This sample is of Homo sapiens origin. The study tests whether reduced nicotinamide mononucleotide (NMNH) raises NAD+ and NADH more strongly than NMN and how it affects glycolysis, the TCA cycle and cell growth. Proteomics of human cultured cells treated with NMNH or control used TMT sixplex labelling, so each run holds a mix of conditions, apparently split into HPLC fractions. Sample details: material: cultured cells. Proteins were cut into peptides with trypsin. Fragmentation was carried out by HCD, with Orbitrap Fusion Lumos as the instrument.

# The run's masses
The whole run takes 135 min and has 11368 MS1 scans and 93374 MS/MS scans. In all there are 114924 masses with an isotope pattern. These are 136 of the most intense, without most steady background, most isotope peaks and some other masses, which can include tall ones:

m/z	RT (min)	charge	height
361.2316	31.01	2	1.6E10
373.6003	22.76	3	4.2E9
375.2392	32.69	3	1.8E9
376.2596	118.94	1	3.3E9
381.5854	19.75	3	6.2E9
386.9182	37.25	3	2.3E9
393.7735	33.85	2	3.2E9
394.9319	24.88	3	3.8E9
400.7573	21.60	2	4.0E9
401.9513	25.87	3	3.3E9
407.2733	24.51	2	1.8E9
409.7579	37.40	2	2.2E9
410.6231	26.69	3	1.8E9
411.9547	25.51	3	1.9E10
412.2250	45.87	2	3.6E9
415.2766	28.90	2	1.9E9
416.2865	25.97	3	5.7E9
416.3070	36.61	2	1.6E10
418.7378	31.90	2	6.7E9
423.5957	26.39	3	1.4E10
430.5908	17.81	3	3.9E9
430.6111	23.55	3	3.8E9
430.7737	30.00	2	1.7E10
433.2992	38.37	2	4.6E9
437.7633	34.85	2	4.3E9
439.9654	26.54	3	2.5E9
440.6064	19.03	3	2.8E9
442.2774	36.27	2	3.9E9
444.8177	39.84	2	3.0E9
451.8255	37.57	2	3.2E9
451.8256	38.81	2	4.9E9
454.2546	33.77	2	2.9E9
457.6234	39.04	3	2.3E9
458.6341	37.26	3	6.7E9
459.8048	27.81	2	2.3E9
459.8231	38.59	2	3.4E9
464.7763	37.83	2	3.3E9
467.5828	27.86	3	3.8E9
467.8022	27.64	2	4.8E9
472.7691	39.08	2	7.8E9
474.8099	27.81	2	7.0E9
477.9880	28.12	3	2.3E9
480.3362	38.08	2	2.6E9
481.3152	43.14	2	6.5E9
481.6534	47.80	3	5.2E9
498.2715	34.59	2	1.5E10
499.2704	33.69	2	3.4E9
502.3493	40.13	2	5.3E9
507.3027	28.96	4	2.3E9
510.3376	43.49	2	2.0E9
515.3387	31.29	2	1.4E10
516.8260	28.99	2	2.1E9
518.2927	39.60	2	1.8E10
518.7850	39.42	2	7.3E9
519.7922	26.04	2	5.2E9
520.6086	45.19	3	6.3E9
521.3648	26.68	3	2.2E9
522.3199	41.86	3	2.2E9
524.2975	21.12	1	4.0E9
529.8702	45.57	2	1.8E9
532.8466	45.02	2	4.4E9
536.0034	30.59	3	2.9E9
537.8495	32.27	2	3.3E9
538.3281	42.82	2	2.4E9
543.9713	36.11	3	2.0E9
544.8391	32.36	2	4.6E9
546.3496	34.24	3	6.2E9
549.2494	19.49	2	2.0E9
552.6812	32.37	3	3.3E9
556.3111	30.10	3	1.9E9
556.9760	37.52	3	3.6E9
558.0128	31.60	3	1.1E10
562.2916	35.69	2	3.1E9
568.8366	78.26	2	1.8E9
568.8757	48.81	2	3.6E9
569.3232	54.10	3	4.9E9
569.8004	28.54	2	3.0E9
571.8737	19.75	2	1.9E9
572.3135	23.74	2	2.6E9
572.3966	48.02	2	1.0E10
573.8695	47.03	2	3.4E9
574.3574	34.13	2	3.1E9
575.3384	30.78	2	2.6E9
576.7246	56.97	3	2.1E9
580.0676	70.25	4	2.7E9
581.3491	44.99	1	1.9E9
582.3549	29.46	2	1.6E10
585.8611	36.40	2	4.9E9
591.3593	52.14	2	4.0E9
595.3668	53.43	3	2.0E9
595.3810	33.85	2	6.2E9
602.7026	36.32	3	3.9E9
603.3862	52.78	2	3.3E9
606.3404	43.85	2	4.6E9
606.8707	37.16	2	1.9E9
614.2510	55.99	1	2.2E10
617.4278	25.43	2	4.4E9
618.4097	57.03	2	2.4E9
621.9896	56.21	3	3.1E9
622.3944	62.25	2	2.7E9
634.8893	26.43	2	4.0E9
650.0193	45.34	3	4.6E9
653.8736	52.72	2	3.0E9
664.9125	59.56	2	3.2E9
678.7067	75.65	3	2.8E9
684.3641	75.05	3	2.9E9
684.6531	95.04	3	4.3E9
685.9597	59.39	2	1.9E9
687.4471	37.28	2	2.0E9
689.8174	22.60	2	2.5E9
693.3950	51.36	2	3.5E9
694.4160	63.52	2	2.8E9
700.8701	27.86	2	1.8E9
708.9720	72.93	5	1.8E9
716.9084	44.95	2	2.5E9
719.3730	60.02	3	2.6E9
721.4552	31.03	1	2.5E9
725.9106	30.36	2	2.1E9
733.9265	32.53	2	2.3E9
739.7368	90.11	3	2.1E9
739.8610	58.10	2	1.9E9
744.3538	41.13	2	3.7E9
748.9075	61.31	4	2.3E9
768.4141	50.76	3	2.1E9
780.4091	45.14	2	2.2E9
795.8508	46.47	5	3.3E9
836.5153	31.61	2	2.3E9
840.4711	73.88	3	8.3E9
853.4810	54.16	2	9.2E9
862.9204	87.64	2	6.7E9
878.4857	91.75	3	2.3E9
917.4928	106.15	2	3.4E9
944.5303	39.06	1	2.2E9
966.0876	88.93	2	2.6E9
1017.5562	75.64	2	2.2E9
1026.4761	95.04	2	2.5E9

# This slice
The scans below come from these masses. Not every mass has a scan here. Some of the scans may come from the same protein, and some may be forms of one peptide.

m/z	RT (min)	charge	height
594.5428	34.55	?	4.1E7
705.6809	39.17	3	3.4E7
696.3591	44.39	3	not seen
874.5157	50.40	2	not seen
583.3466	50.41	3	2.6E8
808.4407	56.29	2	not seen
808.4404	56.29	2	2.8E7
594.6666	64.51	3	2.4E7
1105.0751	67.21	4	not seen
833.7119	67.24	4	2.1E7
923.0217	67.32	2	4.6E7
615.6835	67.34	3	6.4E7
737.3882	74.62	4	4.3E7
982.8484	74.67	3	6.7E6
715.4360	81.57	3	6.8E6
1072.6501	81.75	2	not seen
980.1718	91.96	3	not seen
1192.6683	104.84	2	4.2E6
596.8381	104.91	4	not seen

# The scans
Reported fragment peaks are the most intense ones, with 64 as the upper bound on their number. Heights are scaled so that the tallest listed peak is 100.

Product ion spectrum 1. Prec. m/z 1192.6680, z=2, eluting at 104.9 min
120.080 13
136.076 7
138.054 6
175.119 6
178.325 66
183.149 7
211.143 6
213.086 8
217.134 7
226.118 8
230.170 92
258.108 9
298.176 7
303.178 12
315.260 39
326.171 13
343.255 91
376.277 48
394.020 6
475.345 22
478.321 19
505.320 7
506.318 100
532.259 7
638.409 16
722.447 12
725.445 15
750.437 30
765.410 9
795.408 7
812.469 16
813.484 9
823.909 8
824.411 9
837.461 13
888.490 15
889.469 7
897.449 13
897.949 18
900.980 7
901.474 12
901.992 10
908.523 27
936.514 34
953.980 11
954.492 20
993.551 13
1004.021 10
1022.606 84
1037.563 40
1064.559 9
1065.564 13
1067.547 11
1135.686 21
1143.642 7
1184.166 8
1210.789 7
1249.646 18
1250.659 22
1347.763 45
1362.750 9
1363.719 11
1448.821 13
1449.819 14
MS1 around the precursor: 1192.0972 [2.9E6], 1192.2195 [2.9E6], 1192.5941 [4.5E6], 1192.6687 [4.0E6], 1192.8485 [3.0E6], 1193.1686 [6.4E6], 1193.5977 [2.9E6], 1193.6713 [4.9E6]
Peptide candidates:
1. (+229.16)-IYPFWTPDIPLSSYVK(+229.16) [99%]
Annotated peaks: 120.080 = immonium F | 136.076 = immonium Y | 183.149 = internal IP-28 | 211.143 = internal IP | 213.086 = internal PD | 230.170 = cleaved tag | 298.176 = internal PLS | 315.260 = a1 | 326.171 = internal PDI | 343.255 = b1 | 376.277 = y1 | 475.345 = y2 | 478.321 = a2 | 506.318 = b2 | 532.259 = internal PFWT | 638.409 = y3 | 722.447 = a4 | 725.445 = y4 | 750.437 = b4 | 812.469 = y5 | 908.523 = y6-17 | 936.514 = b5 | 1022.606 = y7 | 1037.563 = b6 | 1135.686 = y8 | 1184.166 = p-17^2+ | 1249.646 = b8 | 1250.659 = b8 M+1 | 1347.763 = y10 | 1362.750 = b9 | 1448.821 = y11 | 1449.819 = y11 M+1

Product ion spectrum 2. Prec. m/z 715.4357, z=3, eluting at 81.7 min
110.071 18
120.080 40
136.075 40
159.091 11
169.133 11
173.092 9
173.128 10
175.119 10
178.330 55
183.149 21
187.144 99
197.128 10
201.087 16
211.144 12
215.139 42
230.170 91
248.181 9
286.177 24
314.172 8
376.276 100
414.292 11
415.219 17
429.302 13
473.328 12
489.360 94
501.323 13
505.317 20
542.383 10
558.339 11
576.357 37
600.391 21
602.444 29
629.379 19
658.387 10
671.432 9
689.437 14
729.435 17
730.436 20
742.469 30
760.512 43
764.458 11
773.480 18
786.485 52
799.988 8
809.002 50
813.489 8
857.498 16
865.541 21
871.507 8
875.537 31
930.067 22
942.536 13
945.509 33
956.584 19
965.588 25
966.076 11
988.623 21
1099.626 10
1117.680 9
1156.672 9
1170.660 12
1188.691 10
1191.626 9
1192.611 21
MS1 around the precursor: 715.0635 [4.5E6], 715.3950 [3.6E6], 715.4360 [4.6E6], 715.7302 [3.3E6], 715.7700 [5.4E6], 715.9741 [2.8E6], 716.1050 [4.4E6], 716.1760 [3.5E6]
Peptide candidates:
1. TLAEIAK(+229.16)AELDGTILK(+229.16) [99%]
Annotated peaks: 173.092 = internal AE-28 | 187.144 = a2 | 197.128 = b2-18 | 201.087 = internal AE | 215.139 = b2 | 230.170 = cleaved tag | 286.177 = b3 | 314.172 = internal LAE | 376.276 = y1 | 415.219 = b4 | 429.302 = internal AK(+229.16) | 489.360 = y2 | 505.317 = b8-18^2+ | 542.383 = internal IAK(+229.16) | 602.444 = y3 | 629.379 = internal AK(+229.16)AE | 671.432 = internal EIAK(+229.16) | 760.512 = y5 | 773.480 = y10^2+ | 799.988 = y11-18^2+ | 809.002 = y11^2+ | 865.541 = y12^2+ | 875.537 = y6 | 930.067 = y13^2+ | 956.584 = b7 | 965.588 = y14^2+ | 988.623 = y7 | 1117.680 = y8 | 1156.672 = b9 | 1188.691 = y9

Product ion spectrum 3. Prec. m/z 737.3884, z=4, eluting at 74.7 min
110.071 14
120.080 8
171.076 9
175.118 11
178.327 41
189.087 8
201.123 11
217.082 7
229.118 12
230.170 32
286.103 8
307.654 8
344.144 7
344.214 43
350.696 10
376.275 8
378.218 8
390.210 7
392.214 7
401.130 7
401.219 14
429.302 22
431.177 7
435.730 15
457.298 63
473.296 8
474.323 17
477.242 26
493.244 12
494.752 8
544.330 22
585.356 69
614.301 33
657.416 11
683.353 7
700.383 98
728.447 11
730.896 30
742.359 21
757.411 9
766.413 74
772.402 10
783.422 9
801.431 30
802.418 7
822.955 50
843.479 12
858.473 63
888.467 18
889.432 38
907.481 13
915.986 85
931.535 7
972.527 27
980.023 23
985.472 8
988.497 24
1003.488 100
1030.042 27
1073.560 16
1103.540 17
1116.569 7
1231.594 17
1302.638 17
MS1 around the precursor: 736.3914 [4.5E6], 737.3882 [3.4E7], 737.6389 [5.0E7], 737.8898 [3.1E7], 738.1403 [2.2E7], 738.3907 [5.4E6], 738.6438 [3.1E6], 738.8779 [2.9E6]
Peptide candidates:
1. (+229.16)-NIQDTSDLDAIAK(+229.16)DVFQHSQSR [99%]
Annotated peaks: 110.071 = immonium H | 120.080 = immonium F | 171.076 = internal TS-18 | 175.118 = y1 | 189.087 = internal TS | 201.123 = internal DL-28 | 217.082 = internal DT | 229.118 = internal DL | 230.170 = cleaved tag | 307.654 = y5^2+ | 344.144 = internal DLD | 344.214 = b1 | 390.210 = y3 | 429.302 = a2 | 431.177 = internal SDLD | 457.298 = b2 | 473.296 = internal K(+229.16)D | 477.242 = y4 | 494.752 = y8^2+ | 544.330 = internal AK(+229.16)D | 585.356 = b3 | 614.301 = y5 | 657.416 = internal IAK(+229.16)D | 683.353 = b4-17 | 700.383 = b4 | 730.896 = y10^2+ | 742.359 = y6 | 757.411 = y11-18^2+ | 766.413 = y11^2+ | 783.422 = b5-18 | 801.431 = b5 | 822.955 = y12^2+ | 858.473 = y13^2+ | 888.467 = b6 | 889.432 = y7 | 907.481 = y14-17^2+ | 915.986 = y14^2+ | 972.527 = y15^2+ | 980.023 = b14^2+ | 985.472 = b7-18 | 988.497 = y8 | 1003.488 = b7 | 1030.042 = y16^2+ | 1073.560 = y17^2+ | 1116.569 = b8 | 1231.594 = b9 | 1302.638 = b10

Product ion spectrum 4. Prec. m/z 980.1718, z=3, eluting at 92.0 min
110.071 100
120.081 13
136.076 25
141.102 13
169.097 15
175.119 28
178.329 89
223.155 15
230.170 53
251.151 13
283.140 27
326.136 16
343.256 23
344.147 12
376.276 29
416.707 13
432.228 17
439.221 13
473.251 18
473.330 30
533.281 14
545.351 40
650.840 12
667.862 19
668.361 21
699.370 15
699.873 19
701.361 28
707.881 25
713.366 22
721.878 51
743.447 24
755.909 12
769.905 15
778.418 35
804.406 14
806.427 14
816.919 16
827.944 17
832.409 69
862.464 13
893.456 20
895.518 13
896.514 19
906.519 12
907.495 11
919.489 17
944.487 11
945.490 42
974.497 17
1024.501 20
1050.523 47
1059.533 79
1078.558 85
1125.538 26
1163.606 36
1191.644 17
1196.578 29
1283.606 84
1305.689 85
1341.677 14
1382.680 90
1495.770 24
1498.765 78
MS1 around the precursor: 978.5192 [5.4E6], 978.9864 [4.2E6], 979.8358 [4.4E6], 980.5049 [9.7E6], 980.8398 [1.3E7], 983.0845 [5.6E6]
Peptide candidates:
1. (+229.16)-SDTPAMLNPANVPTHLMVLC(+57.02)C(+57.02)VLR [99%]
Annotated peaks: 110.071 = immonium H | 175.119 = y1 | 230.170 = cleaved tag | 283.140 = internal NPA | 432.228 = b2 | 533.281 = b3 | 650.840 = y10^2+ | 701.361 = b5 | 804.406 = a6 | 832.409 = b6 | 919.489 = y7 | 945.490 = b7 | 974.497 = p-17^3+ | 1050.523 = y8 | 1059.533 = b8 | 1163.606 = y9 | 1341.677 = b11 | 1382.680 = b23^2+ | 1498.765 = y12
Apparently also in the isolation window: (+229.16)-LTTPTYGDLNHLVSATMSGVTTC(+57.02)LR (3+, m/z 979.84): 545.351 = b3 | 743.447 = b5 | 893.456 = y8 | 1078.558 = b8 | 1125.538 = y10 | 1191.644 = b9 | 1196.578 = y11 | 1283.606 = y12 | 1305.689 = b10

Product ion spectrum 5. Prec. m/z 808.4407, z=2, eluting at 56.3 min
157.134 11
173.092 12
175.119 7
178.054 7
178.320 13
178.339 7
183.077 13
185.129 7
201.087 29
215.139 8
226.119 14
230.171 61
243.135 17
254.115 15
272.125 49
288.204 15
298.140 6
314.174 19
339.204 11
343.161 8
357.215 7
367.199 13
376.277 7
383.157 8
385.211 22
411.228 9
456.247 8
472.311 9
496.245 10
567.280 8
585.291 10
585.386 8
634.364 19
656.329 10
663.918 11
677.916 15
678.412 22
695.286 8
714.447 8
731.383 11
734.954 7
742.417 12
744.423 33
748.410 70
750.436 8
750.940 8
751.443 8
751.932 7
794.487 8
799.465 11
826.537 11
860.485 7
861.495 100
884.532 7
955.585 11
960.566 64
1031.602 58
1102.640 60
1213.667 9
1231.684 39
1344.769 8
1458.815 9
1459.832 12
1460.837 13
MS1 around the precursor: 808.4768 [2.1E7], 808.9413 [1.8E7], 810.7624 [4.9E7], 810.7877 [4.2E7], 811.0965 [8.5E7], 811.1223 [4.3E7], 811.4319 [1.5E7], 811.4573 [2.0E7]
Peptide candidates:
1. EAALEAAVLNK(+229.16)EE [99%]
Annotated peaks: 157.134 = internal AL-28 | 173.092 = a2 | 183.077 = b2-18 | 185.129 = internal AL | 201.087 = b2 | 215.139 = internal LE-28 | 230.171 = cleaved tag | 243.135 = internal LE | 254.115 = b3-18 | 272.125 = b3 | 314.174 = internal ALE | 357.215 = a4 | 367.199 = b4-18 | 385.211 = b4 | 472.311 = internal NK(+229.16) | 496.245 = b5-18 | 567.280 = b6-18 | 585.291 = b6 | 634.364 = y3 | 656.329 = b7 | 731.383 = y4-17 | 748.410 = y4 | 861.495 = y5 | 960.566 = y6 | 1031.602 = y7 | 1102.640 = y8 | 1213.667 = y9-18 | 1231.684 = y9 | 1344.769 = y10

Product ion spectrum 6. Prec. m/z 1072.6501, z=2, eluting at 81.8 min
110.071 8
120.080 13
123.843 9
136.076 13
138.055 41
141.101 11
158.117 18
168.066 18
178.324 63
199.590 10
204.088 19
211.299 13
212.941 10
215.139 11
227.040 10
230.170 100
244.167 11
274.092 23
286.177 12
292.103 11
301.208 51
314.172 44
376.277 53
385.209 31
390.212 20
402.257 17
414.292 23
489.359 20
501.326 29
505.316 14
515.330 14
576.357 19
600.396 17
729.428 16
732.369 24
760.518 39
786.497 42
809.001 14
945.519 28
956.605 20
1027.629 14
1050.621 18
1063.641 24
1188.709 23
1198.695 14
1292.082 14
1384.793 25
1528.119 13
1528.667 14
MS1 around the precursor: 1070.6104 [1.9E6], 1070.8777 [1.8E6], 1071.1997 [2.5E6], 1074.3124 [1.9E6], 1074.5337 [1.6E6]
Same neutral mass as scan 2, at another charge and at about the same time. Recurring here: that scan's b2, b3, b7, y1, y2, y5, y9 and y11^2+.
Peptide candidates:
1. TLAEIAK(+229.16)AELDGTILK(+229.16) [99%]
Annotated peaks: 215.139 = b2 | 230.170 = cleaved tag | 286.177 = b3 | 314.172 = internal LAE | 376.277 = y1 | 385.209 = internal AEIA | 489.359 = y2 | 505.316 = b8-18^2+ | 760.518 = y5 | 809.001 = y11^2+ | 956.605 = b7 | 1027.629 = b8 | 1063.641 = p-18^2+ | 1188.709 = y9 | 1384.793 = b11

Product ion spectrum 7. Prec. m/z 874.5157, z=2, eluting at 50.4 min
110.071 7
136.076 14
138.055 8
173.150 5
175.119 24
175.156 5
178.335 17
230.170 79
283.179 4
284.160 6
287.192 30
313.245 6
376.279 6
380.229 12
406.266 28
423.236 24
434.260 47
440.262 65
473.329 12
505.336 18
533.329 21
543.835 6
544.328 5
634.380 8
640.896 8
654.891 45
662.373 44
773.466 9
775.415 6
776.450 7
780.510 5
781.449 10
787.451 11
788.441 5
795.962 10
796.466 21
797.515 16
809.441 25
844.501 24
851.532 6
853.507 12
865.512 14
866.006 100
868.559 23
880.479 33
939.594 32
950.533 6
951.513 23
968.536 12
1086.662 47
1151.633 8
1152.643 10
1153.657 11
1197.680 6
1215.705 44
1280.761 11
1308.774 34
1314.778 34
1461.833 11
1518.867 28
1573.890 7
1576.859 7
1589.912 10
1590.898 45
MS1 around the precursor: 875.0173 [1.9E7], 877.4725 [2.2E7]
Peptide candidates:
1. (+229.16)-GFVEFAAK(+229.16)PPAR [99%]
Annotated peaks: 175.119 = y1 | 230.170 = cleaved tag | 287.192 = b1 | 406.266 = a2 | 423.236 = y4-17 | 434.260 = b2 | 440.262 = y4 | 505.336 = a3 | 533.329 = b3 | 543.835 = y8^2+ | 634.380 = a4 | 654.891 = b8^2+ | 662.373 = b4 | 781.449 = a5 | 797.515 = y5 | 809.441 = b5 | 851.532 = y6-17 | 865.512 = p-18^2+ | 866.006 = p-17^2+ | 868.559 = y6 | 880.479 = b6 | 939.594 = y7 | 951.513 = b7 | 1086.662 = y8 | 1215.705 = y9 | 1308.774 = b8 | 1314.778 = y10 | 1461.833 = y11

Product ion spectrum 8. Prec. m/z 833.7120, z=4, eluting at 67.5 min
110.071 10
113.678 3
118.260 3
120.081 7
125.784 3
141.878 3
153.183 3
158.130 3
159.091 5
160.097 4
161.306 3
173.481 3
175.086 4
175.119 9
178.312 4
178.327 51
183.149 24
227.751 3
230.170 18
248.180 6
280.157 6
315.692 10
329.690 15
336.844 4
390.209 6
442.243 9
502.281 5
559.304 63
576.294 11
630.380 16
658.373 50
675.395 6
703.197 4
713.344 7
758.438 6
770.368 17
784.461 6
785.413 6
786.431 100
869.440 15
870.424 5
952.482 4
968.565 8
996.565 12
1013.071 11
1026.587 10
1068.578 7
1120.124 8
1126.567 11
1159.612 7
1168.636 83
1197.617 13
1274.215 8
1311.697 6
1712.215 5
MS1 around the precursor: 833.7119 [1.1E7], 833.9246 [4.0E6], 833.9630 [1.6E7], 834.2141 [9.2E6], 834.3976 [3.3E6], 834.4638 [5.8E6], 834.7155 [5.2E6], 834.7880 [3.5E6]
Peptide candidates:
1. (+229.16)-SQGGVQPIPSQGGK(+229.16)LEIAGTVVGHWAGSR [99%]
Annotated peaks: 110.071 = immonium H | 159.091 = immonium W | 175.119 = y1 | 230.170 = cleaved tag | 390.209 = y4 | 502.281 = b3 | 559.304 = b4 | 576.294 = y5 | 630.380 = a5 | 658.373 = b5 | 713.344 = y6 | 758.438 = a6 | 770.368 = y7 | 786.431 = b6 | 869.440 = y8 | 996.565 = b8 | 1120.124 = y20^2+ | 1126.567 = y11 | 1159.612 = y21-18^2+ | 1168.636 = y21^2+ | 1197.617 = y12

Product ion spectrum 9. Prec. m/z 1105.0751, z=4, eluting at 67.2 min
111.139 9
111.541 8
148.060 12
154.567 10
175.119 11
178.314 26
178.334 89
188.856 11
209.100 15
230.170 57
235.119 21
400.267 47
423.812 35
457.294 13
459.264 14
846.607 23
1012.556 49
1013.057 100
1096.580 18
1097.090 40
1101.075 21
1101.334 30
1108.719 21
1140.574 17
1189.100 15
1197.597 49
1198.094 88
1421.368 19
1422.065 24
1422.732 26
Peptide candidates: not identified

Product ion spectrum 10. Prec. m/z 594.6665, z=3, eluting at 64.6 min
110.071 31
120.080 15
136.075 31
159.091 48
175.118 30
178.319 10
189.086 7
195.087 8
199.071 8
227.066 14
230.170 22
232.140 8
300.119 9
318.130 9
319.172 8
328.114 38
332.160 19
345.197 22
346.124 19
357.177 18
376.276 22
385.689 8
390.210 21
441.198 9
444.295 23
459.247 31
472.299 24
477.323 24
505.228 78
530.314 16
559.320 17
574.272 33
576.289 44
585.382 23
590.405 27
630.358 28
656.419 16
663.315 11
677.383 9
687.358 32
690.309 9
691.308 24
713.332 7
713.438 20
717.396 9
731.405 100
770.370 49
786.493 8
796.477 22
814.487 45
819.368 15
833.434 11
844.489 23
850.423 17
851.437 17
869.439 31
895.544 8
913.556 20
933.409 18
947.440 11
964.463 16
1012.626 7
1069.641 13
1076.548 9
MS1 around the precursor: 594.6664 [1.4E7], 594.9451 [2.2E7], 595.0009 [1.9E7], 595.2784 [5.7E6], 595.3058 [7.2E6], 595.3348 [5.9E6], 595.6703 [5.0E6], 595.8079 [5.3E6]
Compared with scan 8, this peptide measures about 1549.84 Da lighter. Shared peaks include scan 8's y1, y4, y5, y7 and y8.
Peptide candidates:
1. (+229.16)-LEIAGTVVGHWAGSR [99%]
Annotated peaks: 110.071 = immonium H | 159.091 = immonium W | 175.118 = y1 | 230.170 = cleaved tag | 319.172 = y3 | 357.177 = y6^2+ | 385.689 = y7^2+ | 390.210 = y4 | 472.299 = b2 | 576.289 = y5 | 585.382 = b3 | 656.419 = b4 | 713.438 = b5 | 770.370 = y7 | 786.493 = a6 | 796.477 = b6-18 | 814.487 = b6 | 869.439 = y8 | 895.544 = b7-18 | 913.556 = b7 | 1012.626 = b8 | 1069.641 = b9

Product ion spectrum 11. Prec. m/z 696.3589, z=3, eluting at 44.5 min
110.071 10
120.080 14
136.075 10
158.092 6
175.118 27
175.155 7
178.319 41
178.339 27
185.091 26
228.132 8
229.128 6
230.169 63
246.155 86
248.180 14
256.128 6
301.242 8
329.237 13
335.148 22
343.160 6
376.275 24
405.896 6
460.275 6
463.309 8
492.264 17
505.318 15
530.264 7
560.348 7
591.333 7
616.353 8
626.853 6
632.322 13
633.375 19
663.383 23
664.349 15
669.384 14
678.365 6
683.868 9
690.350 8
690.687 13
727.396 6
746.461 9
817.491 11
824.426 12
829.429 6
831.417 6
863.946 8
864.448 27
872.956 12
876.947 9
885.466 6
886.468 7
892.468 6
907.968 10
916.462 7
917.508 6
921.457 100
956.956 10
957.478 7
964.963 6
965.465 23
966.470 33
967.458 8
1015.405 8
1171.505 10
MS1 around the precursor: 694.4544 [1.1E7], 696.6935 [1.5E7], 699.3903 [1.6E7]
Peptide candidates:
1. (+42.01)-AAASPLRDC(+57.02)QAWK(+229.16)DAR [90%]
Annotated peaks: 158.092 = y1-17 | 175.118 = y1 | 185.091 = b2 | 228.132 = a3 | 229.128 = y2-17 | 230.169 = cleaved tag | 246.155 = y2 | 256.128 = b3 | 343.160 = b4 | 632.322 = y8^2+ | 690.350 = p-18^3+ | 690.687 = p-17^3+ | 824.426 = b8 | 863.946 = b13^2+ | 864.448 = y12-17^2+ | 872.956 = y12^2+ | 921.457 = b14^2+

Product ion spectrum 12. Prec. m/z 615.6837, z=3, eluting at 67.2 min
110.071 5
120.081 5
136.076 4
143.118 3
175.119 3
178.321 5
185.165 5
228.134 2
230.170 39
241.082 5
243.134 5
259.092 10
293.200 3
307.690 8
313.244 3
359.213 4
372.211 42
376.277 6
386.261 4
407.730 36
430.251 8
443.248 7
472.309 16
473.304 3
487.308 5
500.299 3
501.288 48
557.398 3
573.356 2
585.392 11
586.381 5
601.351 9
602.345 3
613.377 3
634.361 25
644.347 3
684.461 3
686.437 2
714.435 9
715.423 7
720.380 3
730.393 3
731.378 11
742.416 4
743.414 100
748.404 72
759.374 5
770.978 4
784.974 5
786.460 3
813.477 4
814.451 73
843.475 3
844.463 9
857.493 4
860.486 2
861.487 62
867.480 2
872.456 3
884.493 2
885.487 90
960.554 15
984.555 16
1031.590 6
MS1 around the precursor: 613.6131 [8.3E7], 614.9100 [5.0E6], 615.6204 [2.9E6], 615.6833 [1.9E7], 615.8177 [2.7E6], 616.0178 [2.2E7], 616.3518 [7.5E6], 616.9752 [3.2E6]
Compared with scan 5, this peptide measures about 229.16 Da heavier. The peaks in common include scan 5's y3, y4, y5, y6 and y7. Shifted by that mass: scan 5's b2 to 430.251, b3 to 501.288, b6 to 814.451, b7 to 885.487.
Peptide candidates:
1. (+229.16)-EAALEAAVLNK(+229.16)EE [99%]
Annotated peaks: 228.134 = internal LN | 230.170 = cleaved tag | 243.134 = internal LE | 259.092 = y2-18 | 359.213 = b1 | 430.251 = b2 | 472.309 = internal NK(+229.16) | 487.308 = internal K(+229.16)E | 501.288 = b3 | 585.392 = internal LNK(+229.16) | 601.351 = internal NK(+229.16)E | 634.361 = y3 | 684.461 = internal VLNK(+229.16) | 714.435 = internal LNK(+229.16)E | 715.423 = a5 | 730.393 = y4-18 | 731.378 = y4-17 | 743.414 = b5 | 748.404 = y4 | 784.974 = b11^2+ | 786.460 = a6 | 814.451 = b6 | 843.475 = y5-18 | 844.463 = y5-17 | 857.493 = a7 | 861.487 = y5 | 867.480 = b7-18 | 885.487 = b7 | 960.554 = y6 | 984.555 = b8 | 1031.590 = y7

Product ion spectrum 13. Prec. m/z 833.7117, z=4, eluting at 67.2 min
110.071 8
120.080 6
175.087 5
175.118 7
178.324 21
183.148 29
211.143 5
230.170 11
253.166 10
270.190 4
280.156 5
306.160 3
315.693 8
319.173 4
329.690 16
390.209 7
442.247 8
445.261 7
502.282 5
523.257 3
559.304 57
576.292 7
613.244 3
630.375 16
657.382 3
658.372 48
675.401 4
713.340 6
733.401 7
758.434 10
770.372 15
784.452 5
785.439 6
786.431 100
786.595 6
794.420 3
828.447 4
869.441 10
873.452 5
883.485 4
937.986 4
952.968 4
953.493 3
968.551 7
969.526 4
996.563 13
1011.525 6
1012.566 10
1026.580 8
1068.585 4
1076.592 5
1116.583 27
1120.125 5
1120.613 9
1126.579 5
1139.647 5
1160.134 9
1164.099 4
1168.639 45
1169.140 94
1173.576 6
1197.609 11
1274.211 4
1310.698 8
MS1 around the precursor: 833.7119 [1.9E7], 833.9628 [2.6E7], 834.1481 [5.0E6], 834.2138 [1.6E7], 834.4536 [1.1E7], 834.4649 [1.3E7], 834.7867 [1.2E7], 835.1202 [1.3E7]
The same precursor as scan 8 and at about the same time. Shared peaks include scan 8's y4, y5, y6, y7, y8, y11, y12 and y21^2+.
Peptide candidates:
1. (+229.16)-SQGGVQPIPSQGGK(+229.16)LEIAGTVVGHWAGSR [99%]
Annotated peaks: 110.071 = immonium H | 175.118 = y1 | 183.148 = internal PI-28 | 211.143 = internal PI | 230.170 = cleaved tag | 319.173 = y3 | 390.209 = y4 | 445.261 = b2 | 502.282 = b3 | 559.304 = b4 | 576.292 = y5 | 630.375 = a5 | 658.372 = b5 | 713.340 = y6 | 758.434 = a6 | 770.372 = y7 | 784.452 = internal PSQGGK(+229.16) | 786.431 = b6 | 869.441 = y8 | 883.485 = b7 | 996.563 = b8 | 1012.566 = y18^2+ | 1076.592 = y19^2+ | 1126.579 = y11 | 1160.134 = y21-17^2+ | 1168.639 = y21^2+ | 1169.140 = y21^2+ M+1 | 1197.609 = y12 | 1310.698 = y13

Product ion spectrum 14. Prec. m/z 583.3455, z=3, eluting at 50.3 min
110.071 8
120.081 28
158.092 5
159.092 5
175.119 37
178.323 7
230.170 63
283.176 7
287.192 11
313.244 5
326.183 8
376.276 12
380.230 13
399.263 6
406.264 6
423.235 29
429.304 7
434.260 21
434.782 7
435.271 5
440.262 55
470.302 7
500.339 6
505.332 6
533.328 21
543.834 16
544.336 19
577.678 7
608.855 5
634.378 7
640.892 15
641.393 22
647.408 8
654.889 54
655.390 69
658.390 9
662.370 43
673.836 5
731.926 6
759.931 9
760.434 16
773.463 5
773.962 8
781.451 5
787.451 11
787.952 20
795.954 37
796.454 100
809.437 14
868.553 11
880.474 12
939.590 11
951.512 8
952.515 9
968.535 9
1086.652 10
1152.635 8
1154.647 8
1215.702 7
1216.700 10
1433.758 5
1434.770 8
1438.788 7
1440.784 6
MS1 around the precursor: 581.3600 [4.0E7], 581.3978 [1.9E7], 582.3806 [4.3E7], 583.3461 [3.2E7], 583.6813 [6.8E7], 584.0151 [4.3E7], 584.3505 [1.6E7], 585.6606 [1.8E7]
The same neutral mass as scan 7, at another charge and at about the same time. The peaks in common include scan 7's b8^2+, y1, y4, y6, y7, y8, y8^2+ and y9.
Peptide candidates:
1. (+229.16)-GFVEFAAK(+229.16)PPAR [99%]
Annotated peaks: 120.081 = immonium F | 158.092 = y1-17 | 175.119 = y1 | 230.170 = cleaved tag | 287.192 = b1 | 326.183 = y3-17 | 399.263 = y5^2+ | 406.264 = a2 | 423.235 = y4-17 | 429.304 = internal AK(+229.16) | 434.260 = b2 | 434.782 = y6^2+ | 440.262 = y4 | 470.302 = y7^2+ | 500.339 = internal AAK(+229.16) | 505.332 = a3 | 533.328 = b3 | 543.834 = y8^2+ | 544.336 = y8^2+ M+1 | 577.678 = p-17^3+ | 634.378 = a4 | 647.408 = internal FAAK(+229.16) | 654.889 = b8^2+ | 655.390 = b8^2+ M+1 | 662.370 = b4 | 787.451 = b11^2+ | 809.437 = b5 | 868.553 = y6 | 880.474 = b6 | 939.590 = y7 | 951.512 = b7 | 952.515 = b7 M+1 | 1086.652 = y8 | 1215.702 = y9 | 1216.700 = y9 M+1

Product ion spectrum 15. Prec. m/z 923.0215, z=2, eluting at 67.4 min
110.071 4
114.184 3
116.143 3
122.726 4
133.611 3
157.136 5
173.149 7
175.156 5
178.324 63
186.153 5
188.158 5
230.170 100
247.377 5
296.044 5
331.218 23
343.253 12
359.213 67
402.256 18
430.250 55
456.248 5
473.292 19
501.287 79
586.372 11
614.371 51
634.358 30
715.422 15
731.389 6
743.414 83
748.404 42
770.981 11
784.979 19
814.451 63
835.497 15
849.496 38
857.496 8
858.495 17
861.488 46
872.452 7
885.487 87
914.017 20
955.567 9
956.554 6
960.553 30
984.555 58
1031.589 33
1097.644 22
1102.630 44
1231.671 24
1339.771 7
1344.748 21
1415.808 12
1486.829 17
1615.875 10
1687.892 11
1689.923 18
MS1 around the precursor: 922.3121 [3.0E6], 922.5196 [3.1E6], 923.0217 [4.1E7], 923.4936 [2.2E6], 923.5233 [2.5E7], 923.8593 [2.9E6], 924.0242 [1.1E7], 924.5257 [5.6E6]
Same neutral mass as scan 12, in a different charge state and at about the same time. The peaks in common include that scan's b7, b8, b11^2+, y3, y4, y5, y6 and y7.
Peptide candidates:
1. (+229.16)-EAALEAAVLNK(+229.16)EE [99%]
Annotated peaks: 230.170 = cleaved tag | 331.218 = a1 | 359.213 = b1 | 402.256 = a2 | 430.250 = b2 | 473.292 = a3 | 501.287 = b3 | 586.372 = a4 | 614.371 = b4 | 634.358 = y3 | 715.422 = a5 | 743.414 = b5 | 748.404 = y4 | 784.979 = b11^2+ | 814.451 = b6 | 849.496 = b12^2+ | 857.496 = a7 | 861.488 = y5 | 885.487 = b7 | 914.017 = p-18^2+ | 960.553 = y6 | 984.555 = b8 | 1031.589 = y7 | 1097.644 = b9 | 1102.630 = y8 | 1231.671 = y9 | 1344.748 = y10 | 1486.829 = y12

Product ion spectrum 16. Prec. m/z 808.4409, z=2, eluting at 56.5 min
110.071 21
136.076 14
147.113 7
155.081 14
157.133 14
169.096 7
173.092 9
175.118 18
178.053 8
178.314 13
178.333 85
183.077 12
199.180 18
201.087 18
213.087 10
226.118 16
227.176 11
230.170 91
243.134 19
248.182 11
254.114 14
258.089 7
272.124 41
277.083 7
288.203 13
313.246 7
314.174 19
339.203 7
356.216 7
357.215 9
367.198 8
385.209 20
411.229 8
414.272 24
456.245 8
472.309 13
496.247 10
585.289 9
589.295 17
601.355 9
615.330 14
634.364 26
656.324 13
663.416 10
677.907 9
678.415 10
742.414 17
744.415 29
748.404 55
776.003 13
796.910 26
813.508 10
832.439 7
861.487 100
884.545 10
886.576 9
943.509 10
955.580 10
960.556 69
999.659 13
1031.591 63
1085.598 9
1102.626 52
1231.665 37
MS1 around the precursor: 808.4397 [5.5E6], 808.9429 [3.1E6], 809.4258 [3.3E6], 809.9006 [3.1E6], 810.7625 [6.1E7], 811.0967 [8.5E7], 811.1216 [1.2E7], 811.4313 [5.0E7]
The same precursor as scan 5 and at about the same time. Shared peaks include scan 5's b7, y3, y4, y5, y6, y7, y8 and y9.
Peptide candidates:
1. EAALEAAVLNK(+229.16)EE [99%]
Annotated peaks: 173.092 = a2 | 183.077 = b2-18 | 201.087 = b2 | 230.170 = cleaved tag | 243.134 = internal LE | 254.114 = b3-18 | 272.124 = b3 | 314.174 = internal ALE | 357.215 = a4 | 367.198 = b4-18 | 385.209 = b4 | 472.309 = internal NK(+229.16) | 585.289 = b6 | 601.355 = internal NK(+229.16)E | 634.364 = y3 | 656.324 = b7 | 748.404 = y4 | 861.487 = y5 | 960.556 = y6 | 1031.591 = y7 | 1085.598 = y8-17 | 1102.626 = y8 | 1231.665 = y9

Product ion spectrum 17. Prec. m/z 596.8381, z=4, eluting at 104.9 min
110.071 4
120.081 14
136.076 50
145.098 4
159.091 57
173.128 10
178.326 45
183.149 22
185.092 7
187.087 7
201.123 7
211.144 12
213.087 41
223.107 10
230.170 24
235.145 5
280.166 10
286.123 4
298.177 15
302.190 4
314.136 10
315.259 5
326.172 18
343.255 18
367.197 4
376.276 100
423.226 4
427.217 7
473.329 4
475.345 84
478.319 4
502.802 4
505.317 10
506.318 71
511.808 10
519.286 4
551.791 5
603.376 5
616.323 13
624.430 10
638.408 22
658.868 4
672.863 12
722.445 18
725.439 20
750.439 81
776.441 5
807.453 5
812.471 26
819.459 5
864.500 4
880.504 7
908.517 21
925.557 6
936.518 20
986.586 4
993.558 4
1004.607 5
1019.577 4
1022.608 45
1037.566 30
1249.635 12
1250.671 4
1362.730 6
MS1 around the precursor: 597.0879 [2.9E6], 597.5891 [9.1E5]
The same neutral mass as scan 1, in a different charge state and at about the same time. The peaks in common include scan 1's b8, b9, y1, y2, y3, y4, y5 and y7.
Peptide candidates:
1. (+229.16)-IYPFWTPDIPLSSYVK(+229.16) [99%]
Annotated peaks: 120.081 = immonium F | 136.076 = immonium Y | 159.091 = immonium W | 173.128 = internal LS-28 | 183.149 = internal IP-28 | 185.092 = internal PD-28 | 201.123 = internal LS | 211.144 = internal IP | 213.087 = internal PD | 230.170 = cleaved tag | 280.166 = internal PLS-18 | 298.177 = internal PLS | 314.136 = internal TPD | 315.259 = a1 | 326.172 = internal PDI | 343.255 = b1 | 376.276 = y1 | 423.226 = internal PDIP | 427.217 = internal TPDI | 475.345 = y2 | 478.319 = a2 | 502.802 = y7-18^2+ | 506.318 = b2 | 511.808 = y7^2+ | 603.376 = b3 | 638.408 = y3 | 722.445 = a4 | 725.439 = y4 | 750.439 = b4 | 812.471 = y5 | 925.557 = y6 | 936.518 = b5 | 1004.607 = y7-18 | 1022.608 = y7 | 1037.566 = b6 | 1249.635 = b8 | 1362.730 = b9

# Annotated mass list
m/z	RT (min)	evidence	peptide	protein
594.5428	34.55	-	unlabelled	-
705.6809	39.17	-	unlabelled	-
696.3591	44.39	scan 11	(+42.01)-AAASPLRDC(+57.02)QAWK(+229.16)DAR	TTC38
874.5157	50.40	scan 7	(+229.16)-GFVEFAAK(+229.16)PPAR	PSPC1
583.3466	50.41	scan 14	(+229.16)-GFVEFAAK(+229.16)PPAR	PSPC1
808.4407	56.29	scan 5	EAALEAAVLNK(+229.16)EE	FAM120A
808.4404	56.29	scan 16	EAALEAAVLNK(+229.16)EE	FAM120A
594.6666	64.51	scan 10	(+229.16)-LEIAGTVVGHWAGSR	FAM120A
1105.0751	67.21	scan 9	unlabelled	-
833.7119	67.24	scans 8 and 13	(+229.16)-SQGGVQPIPSQGGK(+229.16)LEIAGTVVGHWAGSR	FAM120A
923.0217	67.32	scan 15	(+229.16)-EAALEAAVLNK(+229.16)EE	FAM120A
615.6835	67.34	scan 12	(+229.16)-EAALEAAVLNK(+229.16)EE	FAM120A
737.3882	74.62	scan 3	(+229.16)-NIQDTSDLDAIAK(+229.16)DVFQHSQSR	FAM120A
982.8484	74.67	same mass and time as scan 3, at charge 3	(+229.16)-NIQDTSDLDAIAK(+229.16)DVFQHSQSR	FAM120A
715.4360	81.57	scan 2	TLAEIAK(+229.16)AELDGTILK(+229.16)	PSPC1
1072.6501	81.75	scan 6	TLAEIAK(+229.16)AELDGTILK(+229.16)	PSPC1
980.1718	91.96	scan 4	(+229.16)-SDTPAMLNPANVPTHLMVLC(+57.02)C(+57.02)VLR	FAM120A
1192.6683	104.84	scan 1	(+229.16)-IYPFWTPDIPLSSYVK(+229.16)	TTC38
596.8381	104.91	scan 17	(+229.16)-IYPFWTPDIPLSSYVK(+229.16)	TTC38

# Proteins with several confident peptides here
- Scans 1, 11 and 17: 2 peptides of Tetratricopeptide repeat protein 38 (TTC38, Q5R3I4). These scans cover residues 2-17 and 168-183 of its 469 residues.
- Scans 2, 6, 7 and 14: 2 peptides of Paraspeckle component 1 (PSPC1, Q8WXF1). These scans cover residues 128-143 and 199-210 of its 523 residues.
- Scans 3, 4, 5, 8, 10, 12, 13, 15 and 16: 5 peptides of Constitutive coactivator of PPAR-gamma-like protein 1 (FAM120A, Q9NZB2). These scans cover residues 292-313, 697-720, 933-961 and 1106-1118 of its 1118 residues.